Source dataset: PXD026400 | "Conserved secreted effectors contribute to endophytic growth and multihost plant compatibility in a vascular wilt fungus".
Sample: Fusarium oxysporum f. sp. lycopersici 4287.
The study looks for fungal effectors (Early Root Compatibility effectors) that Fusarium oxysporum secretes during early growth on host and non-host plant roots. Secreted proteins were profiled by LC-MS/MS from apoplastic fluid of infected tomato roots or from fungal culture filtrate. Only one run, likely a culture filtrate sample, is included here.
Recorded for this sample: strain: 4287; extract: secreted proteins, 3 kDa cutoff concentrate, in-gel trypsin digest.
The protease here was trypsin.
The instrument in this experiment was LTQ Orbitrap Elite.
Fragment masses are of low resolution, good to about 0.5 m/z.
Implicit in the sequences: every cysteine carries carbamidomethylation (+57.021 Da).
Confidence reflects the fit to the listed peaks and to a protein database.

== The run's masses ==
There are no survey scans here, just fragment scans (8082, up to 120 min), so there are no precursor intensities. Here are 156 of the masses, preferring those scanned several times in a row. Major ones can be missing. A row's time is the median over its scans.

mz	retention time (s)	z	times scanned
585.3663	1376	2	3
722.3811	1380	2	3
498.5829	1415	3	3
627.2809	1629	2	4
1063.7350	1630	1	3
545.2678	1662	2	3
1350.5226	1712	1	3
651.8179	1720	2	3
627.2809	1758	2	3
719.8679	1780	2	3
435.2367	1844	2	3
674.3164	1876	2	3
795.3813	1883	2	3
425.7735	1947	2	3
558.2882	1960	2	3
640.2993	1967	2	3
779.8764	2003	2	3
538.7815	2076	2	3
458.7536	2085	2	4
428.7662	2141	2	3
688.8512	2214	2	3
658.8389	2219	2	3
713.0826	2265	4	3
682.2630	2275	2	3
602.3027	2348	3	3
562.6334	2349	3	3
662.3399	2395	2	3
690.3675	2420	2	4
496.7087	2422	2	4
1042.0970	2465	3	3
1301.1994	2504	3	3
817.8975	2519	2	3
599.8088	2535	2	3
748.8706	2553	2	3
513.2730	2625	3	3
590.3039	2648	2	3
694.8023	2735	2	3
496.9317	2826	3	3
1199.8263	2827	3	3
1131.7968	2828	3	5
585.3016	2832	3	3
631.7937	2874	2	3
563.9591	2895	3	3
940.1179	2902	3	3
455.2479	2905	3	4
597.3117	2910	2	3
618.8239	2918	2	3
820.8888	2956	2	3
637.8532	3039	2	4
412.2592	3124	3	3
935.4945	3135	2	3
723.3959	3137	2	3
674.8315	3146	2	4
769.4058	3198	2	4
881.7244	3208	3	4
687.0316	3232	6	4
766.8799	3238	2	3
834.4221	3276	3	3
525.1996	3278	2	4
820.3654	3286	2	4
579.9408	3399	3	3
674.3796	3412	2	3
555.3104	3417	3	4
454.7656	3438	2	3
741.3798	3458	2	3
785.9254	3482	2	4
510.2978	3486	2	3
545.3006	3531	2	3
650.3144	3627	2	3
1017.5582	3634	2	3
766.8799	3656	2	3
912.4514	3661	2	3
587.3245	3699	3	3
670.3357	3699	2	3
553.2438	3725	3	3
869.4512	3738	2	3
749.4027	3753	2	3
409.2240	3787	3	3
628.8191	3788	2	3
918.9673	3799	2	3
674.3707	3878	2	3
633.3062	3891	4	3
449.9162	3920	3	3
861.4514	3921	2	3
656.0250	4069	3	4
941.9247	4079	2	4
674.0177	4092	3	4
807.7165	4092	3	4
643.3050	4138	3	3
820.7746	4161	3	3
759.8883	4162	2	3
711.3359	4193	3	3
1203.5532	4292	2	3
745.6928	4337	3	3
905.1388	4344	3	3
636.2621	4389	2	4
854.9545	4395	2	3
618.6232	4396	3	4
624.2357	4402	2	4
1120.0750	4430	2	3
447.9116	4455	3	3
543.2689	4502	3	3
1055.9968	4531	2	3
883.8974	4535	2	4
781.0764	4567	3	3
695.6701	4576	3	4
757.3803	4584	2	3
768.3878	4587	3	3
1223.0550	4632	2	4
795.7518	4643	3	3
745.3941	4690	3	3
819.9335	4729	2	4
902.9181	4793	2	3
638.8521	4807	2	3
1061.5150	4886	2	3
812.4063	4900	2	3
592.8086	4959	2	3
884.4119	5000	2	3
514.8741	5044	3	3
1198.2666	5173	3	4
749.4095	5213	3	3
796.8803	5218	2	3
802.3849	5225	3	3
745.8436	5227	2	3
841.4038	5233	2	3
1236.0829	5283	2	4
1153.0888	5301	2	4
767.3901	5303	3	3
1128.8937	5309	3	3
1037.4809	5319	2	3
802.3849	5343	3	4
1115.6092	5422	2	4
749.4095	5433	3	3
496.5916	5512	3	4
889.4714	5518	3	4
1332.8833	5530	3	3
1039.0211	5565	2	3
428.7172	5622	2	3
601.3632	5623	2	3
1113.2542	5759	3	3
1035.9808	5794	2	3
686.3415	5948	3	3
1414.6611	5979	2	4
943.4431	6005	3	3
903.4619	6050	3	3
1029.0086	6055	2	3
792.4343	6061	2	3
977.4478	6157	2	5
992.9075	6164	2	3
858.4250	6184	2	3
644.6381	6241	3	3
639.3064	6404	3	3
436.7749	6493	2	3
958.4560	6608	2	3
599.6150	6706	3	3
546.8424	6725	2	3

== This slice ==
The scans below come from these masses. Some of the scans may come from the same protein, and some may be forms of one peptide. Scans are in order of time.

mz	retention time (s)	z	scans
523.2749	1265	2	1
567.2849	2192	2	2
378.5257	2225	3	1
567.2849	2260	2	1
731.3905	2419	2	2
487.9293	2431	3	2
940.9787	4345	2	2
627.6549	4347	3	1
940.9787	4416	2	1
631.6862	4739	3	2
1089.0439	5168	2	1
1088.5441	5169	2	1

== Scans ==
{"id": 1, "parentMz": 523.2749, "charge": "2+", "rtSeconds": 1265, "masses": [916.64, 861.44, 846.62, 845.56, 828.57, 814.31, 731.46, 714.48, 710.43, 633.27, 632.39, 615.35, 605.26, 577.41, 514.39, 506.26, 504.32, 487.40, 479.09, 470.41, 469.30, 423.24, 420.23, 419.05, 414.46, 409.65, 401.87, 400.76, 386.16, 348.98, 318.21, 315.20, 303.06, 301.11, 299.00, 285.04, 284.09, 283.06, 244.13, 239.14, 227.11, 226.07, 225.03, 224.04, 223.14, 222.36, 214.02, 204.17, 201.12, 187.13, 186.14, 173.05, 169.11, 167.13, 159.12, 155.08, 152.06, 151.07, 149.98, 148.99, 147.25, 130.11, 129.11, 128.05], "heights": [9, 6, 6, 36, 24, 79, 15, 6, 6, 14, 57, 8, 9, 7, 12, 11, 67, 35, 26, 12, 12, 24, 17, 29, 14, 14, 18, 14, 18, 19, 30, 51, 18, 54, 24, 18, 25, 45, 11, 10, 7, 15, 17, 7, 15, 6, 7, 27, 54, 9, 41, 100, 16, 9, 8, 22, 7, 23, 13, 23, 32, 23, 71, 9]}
Candidates: {"AENVKWNGK": 0.99}
Labelled peaks: y1 147.25; y2 204.17; y3 318.21; y4 504.32; y5 632.39; y6 731.46; y7 845.56; y7++ 423.24; b2 201.12; b3 315.20; y1-H2O 129.11; y2-H2O 186.14; y5-NH3 615.35; y6-NH3 714.48; b6-H2O 710.43; a2 173.05; precursor-H2O++ 514.39; imm. W 159.12; y5 isotope 633.27; y7 isotope 846.62

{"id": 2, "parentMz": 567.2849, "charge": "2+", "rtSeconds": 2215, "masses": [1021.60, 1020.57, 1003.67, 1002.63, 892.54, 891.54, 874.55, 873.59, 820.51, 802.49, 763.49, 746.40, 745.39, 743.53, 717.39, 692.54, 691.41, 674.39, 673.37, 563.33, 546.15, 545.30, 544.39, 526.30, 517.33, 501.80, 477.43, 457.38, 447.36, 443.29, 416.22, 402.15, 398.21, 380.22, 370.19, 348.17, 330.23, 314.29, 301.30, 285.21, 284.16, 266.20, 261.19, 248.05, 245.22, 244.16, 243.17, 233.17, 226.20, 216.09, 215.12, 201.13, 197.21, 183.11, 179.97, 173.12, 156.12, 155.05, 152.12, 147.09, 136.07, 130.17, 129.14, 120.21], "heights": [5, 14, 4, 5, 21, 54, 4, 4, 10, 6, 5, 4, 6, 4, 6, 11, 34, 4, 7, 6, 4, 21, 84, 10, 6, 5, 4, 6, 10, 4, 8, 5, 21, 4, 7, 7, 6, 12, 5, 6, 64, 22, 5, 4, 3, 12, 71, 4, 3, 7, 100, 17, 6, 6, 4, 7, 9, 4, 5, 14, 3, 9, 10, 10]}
Candidates: {"LEAEFPYHK": 0.99}
Labelled peaks: y1 147.09; y2 284.16; y3 447.36; y4 544.39; y5 691.41; y6 820.51; y7 891.54; y8 1020.57; b2 243.17; b3 314.29; b4 443.29; y1-H2O 129.14; y2-H2O 266.20; y6-H2O 802.49; y7-H2O 873.59; y7-NH3 874.55; y8-H2O 1002.63; a2 215.12; imm. F 120.21; imm. Y 136.07; y4 isotope 545.30; y5 isotope 692.54; y7 isotope 892.54; y8-H2O isotope 1003.67; y8 isotope 1021.60

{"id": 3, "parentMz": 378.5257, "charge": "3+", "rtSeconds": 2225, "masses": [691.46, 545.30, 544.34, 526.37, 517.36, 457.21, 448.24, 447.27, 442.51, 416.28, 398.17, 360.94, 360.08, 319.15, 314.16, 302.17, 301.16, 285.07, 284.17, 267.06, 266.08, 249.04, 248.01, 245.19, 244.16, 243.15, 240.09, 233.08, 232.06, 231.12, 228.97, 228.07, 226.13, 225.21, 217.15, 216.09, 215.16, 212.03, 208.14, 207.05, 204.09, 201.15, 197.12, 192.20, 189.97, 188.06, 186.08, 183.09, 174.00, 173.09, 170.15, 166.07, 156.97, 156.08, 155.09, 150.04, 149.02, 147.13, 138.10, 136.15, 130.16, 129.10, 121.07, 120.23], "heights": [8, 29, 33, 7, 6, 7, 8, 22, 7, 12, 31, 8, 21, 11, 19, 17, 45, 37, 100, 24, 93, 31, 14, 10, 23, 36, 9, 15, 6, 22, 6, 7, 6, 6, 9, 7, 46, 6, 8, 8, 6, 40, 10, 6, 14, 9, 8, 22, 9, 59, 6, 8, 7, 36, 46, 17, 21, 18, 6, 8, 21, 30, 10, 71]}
Same neutral mass as scan 2, in a different charge state and at about the same time. Recurring here: that scan's b2, b3, y1, y2, y3, y4 and y5.
Candidates: {"LEAEFPYHK": 0.99}
Labelled peaks: y1 147.13; y2 284.17; y3 447.27; y4 544.34; y5 691.46; b2 243.15; b3 314.16; y1-H2O 129.10; y2-H2O 266.08; b2-H2O 225.21; a2 215.16; imm. F 120.23; imm. Y 136.15; y3 isotope 448.24

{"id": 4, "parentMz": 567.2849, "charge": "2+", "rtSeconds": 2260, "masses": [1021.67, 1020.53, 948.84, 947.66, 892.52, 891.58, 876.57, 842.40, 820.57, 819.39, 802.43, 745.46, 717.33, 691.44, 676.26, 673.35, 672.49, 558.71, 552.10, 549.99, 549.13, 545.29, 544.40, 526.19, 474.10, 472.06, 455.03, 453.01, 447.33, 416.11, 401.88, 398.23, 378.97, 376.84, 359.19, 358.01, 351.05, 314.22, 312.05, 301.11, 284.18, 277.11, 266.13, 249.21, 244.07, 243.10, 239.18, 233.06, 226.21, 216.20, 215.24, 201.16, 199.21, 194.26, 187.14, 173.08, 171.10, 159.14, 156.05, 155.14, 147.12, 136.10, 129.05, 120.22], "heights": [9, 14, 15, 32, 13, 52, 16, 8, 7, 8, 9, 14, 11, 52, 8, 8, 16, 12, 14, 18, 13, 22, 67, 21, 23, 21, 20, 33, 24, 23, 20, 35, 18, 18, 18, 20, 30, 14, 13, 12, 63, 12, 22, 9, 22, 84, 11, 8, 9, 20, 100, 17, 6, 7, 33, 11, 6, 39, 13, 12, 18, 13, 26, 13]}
The same precursor as scan 2. Recurring here: that scan's b3, y1, y2, y3, y4, y5, y7 and y8.
Candidates: {"LEAEFPYHK": 0.99}
Labelled peaks: y1 147.12; y2 284.18; y3 447.33; y4 544.40; y5 691.44; y7 891.58; y8 1020.53; b2 243.10; b3 314.22; y6-H2O 802.43; a2 215.24; imm. F 120.22; imm. Y 136.10; y4 isotope 545.29; y7 isotope 892.52; y8 isotope 1021.67

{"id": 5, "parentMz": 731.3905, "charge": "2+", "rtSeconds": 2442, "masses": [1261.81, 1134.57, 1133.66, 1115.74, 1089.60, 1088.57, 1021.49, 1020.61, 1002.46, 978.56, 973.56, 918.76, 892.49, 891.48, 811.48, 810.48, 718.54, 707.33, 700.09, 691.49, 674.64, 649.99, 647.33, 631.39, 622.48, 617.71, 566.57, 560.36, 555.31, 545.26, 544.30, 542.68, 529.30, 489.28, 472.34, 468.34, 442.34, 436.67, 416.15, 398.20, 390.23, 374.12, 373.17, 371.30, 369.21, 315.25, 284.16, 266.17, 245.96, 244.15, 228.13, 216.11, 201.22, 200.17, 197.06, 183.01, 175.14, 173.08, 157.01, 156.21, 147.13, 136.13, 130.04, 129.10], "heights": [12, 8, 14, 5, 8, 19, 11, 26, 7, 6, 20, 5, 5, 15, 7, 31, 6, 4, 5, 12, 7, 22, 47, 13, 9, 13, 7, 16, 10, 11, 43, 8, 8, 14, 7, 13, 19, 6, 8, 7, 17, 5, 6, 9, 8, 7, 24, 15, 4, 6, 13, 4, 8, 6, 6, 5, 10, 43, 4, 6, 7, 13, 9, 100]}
Against scan 3, the neutral mass is about 328.21 Da heavier. The peaks in common include that scan's y1, y2, y4 and y5.
Candidates: {"TVKLEAEFPYHK": 0.99}
Labelled peaks: y1 147.13; y2 284.16; y4 544.30; y5 691.49; y7 891.48; y8 1020.61; y9 1133.66; y10 1261.81; y10++ 631.39; b2 201.22; b4 442.34; b8 918.76; y1-H2O 129.10; y2-H2O 266.17; y8-H2O 1002.46; y9-H2O 1115.74; y10-H2O++ 622.48; b2-H2O 183.01; a2 173.08; imm. Y 136.13; y4 isotope 545.26; y7 isotope 892.49; y8 isotope 1021.49; y9 isotope 1134.57

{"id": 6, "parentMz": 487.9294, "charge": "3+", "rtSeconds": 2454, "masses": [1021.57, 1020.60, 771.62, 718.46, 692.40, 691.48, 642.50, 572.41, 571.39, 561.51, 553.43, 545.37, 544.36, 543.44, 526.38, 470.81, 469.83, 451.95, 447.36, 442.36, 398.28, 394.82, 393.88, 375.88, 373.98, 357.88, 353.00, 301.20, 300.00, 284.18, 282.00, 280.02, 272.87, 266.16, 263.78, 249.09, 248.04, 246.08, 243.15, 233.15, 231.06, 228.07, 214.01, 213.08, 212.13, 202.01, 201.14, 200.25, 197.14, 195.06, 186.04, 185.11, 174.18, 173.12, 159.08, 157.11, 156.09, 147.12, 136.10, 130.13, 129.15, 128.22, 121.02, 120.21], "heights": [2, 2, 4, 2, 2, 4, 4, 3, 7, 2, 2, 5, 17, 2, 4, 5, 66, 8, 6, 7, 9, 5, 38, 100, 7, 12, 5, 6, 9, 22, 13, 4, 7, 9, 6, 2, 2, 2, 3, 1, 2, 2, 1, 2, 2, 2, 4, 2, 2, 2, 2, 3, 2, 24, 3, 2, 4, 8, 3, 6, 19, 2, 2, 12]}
The same neutral mass as scan 5, at another charge and at about the same time. Recurring here: that scan's b2, b4, y1, y2, y4, y5 and y8.
Candidates: {"TVKLEAEFPYHK": 0.99}
Labelled peaks: y1 147.12; y2 284.18; y3 447.36; y4 544.36; y4++ 272.87; y5 691.48; y8 1020.60; b2 201.14; b4 442.36; b5 571.39; b6 642.50; b7 771.62; y1-H2O 129.15; y2-H2O 266.16; y4-H2O 526.38; b5-H2O 553.43; a2 173.12; a5 543.44; imm. F 120.21; imm. Y 136.10; y4 isotope 545.37; b5 isotope 572.41

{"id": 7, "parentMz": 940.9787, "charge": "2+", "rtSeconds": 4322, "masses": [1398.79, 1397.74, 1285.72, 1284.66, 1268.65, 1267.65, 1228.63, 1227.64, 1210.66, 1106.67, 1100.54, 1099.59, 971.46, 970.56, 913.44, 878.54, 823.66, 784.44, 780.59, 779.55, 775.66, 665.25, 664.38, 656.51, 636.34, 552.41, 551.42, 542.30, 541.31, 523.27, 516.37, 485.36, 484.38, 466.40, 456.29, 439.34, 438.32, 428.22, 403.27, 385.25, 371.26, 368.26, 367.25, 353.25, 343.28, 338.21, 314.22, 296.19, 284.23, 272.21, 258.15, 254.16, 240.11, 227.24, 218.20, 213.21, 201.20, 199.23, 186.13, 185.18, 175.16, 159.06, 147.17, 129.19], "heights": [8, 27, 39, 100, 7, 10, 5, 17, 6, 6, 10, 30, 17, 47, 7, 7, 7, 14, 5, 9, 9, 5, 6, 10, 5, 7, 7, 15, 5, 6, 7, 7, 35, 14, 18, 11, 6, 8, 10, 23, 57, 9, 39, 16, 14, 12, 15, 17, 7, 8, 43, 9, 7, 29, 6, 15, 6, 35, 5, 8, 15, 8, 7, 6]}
Candidates: {"LISAVIGQEGEQNGFYR": 0.99}
Labelled peaks: y1 175.16; y2 338.21; y3 485.36; y4 542.30; y5 656.51; y6 784.44; y7 913.44; y8 970.56; y9 1099.59; y10 1227.64; y11 1284.66; y12 1397.74; b2 227.24; b3 314.22; b4 385.25; b5 484.38; y9-H2O++ 541.31; y10-NH3 1210.66; y11-NH3 1267.65; y14-H2O++ 775.66; b3-H2O 296.19; b4-H2O 367.25; b5-H2O 466.40; b7-H2O 636.34; a2 199.23; a5 456.29; b4-H2O isotope 368.26; y8 isotope 971.46; y9 isotope 1100.54; y10 isotope 1228.63; y11-NH3 isotope 1268.65; y11 isotope 1285.72; y12 isotope 1398.79

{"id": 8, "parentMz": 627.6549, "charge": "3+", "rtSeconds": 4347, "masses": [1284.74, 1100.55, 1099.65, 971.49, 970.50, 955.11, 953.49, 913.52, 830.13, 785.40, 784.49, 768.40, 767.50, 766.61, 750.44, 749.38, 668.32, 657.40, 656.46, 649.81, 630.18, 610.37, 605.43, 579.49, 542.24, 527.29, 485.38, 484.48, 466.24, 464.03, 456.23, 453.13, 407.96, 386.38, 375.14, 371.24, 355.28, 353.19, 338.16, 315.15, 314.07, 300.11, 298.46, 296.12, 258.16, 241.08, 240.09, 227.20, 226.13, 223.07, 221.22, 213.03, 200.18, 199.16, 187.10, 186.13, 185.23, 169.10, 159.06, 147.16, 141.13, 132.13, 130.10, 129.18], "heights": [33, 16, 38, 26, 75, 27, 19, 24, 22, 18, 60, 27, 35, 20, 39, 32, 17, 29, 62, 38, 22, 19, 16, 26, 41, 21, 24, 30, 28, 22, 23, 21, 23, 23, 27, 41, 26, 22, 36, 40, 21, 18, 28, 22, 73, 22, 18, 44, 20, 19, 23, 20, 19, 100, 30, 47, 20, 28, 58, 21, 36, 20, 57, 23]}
Same neutral mass as scan 7, in a different charge state and at about the same time. The peaks in common include that scan's y2, y4, y5, y6, y7, y8, y9 and y11.
Candidates: {"LISAVIGQEGEQNGFYR": 0.99}
Labelled peaks: y2 338.16; y4 542.24; y5 656.46; y6 784.49; y7 913.52; y8 970.50; y9 1099.65; y11 1284.74; b2 227.20; b5 484.48; b6-H2O 579.49; a2 199.16; y5 isotope 657.40; y6 isotope 785.40; y8 isotope 971.49; y9 isotope 1100.55

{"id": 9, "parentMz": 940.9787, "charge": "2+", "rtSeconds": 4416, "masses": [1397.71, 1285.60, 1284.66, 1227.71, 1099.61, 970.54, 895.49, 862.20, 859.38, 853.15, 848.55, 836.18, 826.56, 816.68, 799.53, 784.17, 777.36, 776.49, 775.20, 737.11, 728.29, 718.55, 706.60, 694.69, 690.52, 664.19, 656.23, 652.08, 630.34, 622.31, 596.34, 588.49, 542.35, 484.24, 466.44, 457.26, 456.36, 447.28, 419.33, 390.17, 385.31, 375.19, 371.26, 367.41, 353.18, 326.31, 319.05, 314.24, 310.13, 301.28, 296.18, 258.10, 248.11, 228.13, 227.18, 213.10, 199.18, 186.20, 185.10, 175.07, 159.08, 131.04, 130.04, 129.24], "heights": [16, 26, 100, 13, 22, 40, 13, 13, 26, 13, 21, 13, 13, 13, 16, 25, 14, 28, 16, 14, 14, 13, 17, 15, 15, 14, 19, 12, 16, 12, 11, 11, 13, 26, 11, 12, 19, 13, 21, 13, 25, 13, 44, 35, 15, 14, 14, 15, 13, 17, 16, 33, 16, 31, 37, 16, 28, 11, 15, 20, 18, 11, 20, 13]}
Same precursor as scan 7, but 2 min later. Recurring here: that scan's y1, y4, y5, y8, y9, y10, y11 and y12.
Candidates: {"LISAVIGQEGEQNGFYR": 0.99}
Labelled peaks: y1 175.07; y4 542.35; y5 656.23; y8 970.54; y9 1099.61; y10 1227.71; y11 1284.66; y12 1397.71; b2 227.18; b3 314.24; b4 385.31; b5 484.24; y7-H2O 895.49; b3-H2O 296.18; b4-H2O 367.41; b5-H2O 466.44; a2 199.18; a5 456.36; y6 or y14++ 784.17; y11 isotope 1285.60

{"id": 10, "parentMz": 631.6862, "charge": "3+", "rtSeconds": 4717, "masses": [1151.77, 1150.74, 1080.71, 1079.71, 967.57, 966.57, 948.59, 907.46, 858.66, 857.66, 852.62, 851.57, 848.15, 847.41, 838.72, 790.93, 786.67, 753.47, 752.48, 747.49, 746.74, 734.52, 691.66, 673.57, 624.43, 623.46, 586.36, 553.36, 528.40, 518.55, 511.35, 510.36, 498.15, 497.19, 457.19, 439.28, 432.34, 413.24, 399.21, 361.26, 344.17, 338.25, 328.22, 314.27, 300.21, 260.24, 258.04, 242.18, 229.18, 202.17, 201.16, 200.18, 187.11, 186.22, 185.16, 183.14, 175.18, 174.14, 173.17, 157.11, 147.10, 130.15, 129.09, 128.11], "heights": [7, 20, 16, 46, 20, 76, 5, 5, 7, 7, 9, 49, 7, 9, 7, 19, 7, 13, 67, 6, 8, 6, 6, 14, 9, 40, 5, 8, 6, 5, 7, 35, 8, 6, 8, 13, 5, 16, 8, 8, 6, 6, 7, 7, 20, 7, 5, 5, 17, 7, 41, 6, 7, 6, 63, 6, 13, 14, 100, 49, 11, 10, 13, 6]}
Candidates: {"TVLAQEEQHAIGALATLK": 0.99}
Labelled peaks: y1 147.10; y2 260.24; y3 361.26; y4 432.34; y7 673.57; y8 786.67; y9 857.66; y16++ 847.41; b2 201.16; b3 314.27; y1-H2O 129.09; y2-H2O 242.18; y3-NH3 344.17; y5-NH3 528.40; b2-H2O 183.14; a2 173.17

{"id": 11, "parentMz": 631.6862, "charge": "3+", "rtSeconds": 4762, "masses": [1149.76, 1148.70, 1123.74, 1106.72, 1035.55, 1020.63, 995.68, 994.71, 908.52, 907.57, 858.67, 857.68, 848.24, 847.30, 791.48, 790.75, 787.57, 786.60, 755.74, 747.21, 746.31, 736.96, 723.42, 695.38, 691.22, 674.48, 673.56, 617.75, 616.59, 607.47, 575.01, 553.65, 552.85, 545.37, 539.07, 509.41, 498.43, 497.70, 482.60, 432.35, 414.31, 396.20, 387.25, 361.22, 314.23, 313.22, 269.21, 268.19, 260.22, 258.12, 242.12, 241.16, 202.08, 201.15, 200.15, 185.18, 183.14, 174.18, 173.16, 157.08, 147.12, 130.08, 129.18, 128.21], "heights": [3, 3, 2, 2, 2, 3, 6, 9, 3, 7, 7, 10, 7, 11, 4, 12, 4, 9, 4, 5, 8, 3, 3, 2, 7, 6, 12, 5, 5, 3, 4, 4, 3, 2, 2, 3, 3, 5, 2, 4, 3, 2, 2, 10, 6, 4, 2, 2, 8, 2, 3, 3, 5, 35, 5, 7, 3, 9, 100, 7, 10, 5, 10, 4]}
Same precursor as scan 10. Recurring here: scan 10's y1, y2, y3, y4, y7, y8, y9 and y16++.
Candidates: {"TVLAQEEQHAIGALATLK": 0.99}
Labelled peaks: y1 147.12; y2 260.22; y3 361.22; y4 432.35; y5 545.37; y7 673.56; y8 786.60; y9 857.68; y10 994.71; y15++ 790.75; y16++ 847.30; b2 201.15; b3 314.23; y1-H2O 129.18; y4-H2O 414.31; b2-H2O 183.14; a2 173.16; y14-H2O++ or y14-NH3++ 746.31; y7 isotope 674.48; y8 isotope 787.57; y10 isotope 995.68

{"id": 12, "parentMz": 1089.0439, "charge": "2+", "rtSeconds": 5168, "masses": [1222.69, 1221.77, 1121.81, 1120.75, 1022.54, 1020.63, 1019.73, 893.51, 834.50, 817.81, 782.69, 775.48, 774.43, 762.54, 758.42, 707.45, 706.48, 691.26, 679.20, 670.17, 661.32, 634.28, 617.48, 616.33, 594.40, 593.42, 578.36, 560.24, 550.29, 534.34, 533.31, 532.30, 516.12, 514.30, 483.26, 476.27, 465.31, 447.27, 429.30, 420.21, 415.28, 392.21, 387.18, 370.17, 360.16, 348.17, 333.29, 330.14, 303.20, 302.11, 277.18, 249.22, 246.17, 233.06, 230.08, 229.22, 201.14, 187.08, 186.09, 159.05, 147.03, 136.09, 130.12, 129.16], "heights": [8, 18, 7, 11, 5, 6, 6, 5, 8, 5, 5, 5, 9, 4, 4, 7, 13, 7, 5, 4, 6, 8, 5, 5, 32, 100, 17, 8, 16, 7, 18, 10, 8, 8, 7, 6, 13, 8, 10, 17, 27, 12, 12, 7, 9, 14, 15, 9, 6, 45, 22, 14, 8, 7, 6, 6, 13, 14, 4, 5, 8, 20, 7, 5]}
Candidates: {"GEDLYITYTTGQQLPYSVK as its M+1 isotope": 0.98}
Labelled peaks: y2 246.17; y3 333.29; y5 593.42; y6 706.48; y7 834.50; y9 1019.73; y10 1120.75; y11 1221.77; b2 187.08; b3 302.11; b4 415.28; b5 578.36; y1-H2O 129.16; y1-NH3 130.12; y2-NH3 229.22; b5-H2O 560.24; b7-H2O 774.43; a4 387.18; a5 550.29; imm. Y 136.09; y5 isotope 594.40; y6 isotope 707.45; y10 isotope 1121.81; y11 isotope 1222.69

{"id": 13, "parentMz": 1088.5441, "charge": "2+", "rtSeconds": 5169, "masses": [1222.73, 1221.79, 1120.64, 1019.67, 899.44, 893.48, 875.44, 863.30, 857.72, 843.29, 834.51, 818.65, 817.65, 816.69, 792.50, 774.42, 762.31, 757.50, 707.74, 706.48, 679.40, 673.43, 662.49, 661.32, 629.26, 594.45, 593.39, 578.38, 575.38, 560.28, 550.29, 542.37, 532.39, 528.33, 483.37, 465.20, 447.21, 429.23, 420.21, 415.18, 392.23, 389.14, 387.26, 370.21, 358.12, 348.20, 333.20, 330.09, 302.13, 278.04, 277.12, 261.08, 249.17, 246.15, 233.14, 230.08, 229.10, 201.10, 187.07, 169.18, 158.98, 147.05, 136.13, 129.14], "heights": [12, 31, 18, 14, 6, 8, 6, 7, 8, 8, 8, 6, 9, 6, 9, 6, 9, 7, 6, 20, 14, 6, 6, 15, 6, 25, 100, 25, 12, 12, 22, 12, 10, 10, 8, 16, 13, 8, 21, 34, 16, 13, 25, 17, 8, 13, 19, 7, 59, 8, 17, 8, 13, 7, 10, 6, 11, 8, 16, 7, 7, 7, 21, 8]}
Candidates: {"GEDLYITYTTGQQLPYSVK": 0.99}
Labelled peaks: y1 147.05; y2 246.15; y3 333.20; y5 593.39; y6 706.48; y7 834.51; y9 1019.67; y10 1120.64; y11 1221.79; b2 187.07; b3 302.13; b4 415.18; b5 578.38; b7 792.50; y1-H2O 129.14; y2-NH3 229.10; y5-H2O 575.38; b2-H2O 169.18; b5-H2O 560.28; b6-H2O 673.43; b7-H2O 774.42; a2 158.98; a4 387.26; a5 550.29; imm. Y 136.13; y5 isotope 594.45; y11 isotope 1222.73

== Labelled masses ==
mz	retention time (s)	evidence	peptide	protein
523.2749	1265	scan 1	AENVKWNGK	Late sexual development protein (A0A0J9VWV5)
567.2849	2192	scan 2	LEAEFPYHK	Late sexual development protein (A0A0J9VWV5)
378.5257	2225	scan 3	LEAEFPYHK	Late sexual development protein (A0A0J9VWV5)
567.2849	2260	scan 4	LEAEFPYHK	Late sexual development protein (A0A0J9VWV5)
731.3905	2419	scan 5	TVKLEAEFPYHK	Late sexual development protein (A0A0J9VWV5)
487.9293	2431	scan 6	TVKLEAEFPYHK	Late sexual development protein (A0A0J9VWV5)
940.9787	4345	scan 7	LISAVIGQEGEQNGFYR	Late sexual development protein (A0A0J9VWV5)
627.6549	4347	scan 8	LISAVIGQEGEQNGFYR	Late sexual development protein (A0A0J9VWV5)
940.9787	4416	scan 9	LISAVIGQEGEQNGFYR	Late sexual development protein (A0A0J9VWV5)
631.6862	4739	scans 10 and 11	TVLAQEEQHAIGALATLK	Late sexual development protein (A0A0J9VWV5)
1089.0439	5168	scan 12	GEDLYITYTTGQQLPYSVK as its M+1 isotope	Late sexual development protein (A0A0J9VWV5)
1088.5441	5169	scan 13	GEDLYITYTTGQQLPYSVK	Late sexual development protein (A0A0J9VWV5)

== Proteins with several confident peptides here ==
- Scans 1, 2, 3, 4, 5, 6, 7, 8, 9, 10, 11, 12 and 13: 6 peptides of Late sexual development protein (FOXG_13854, A0A0J9VWV5). These scans cover residues 113-130, 185-201 and 279-318 of its 367 residues.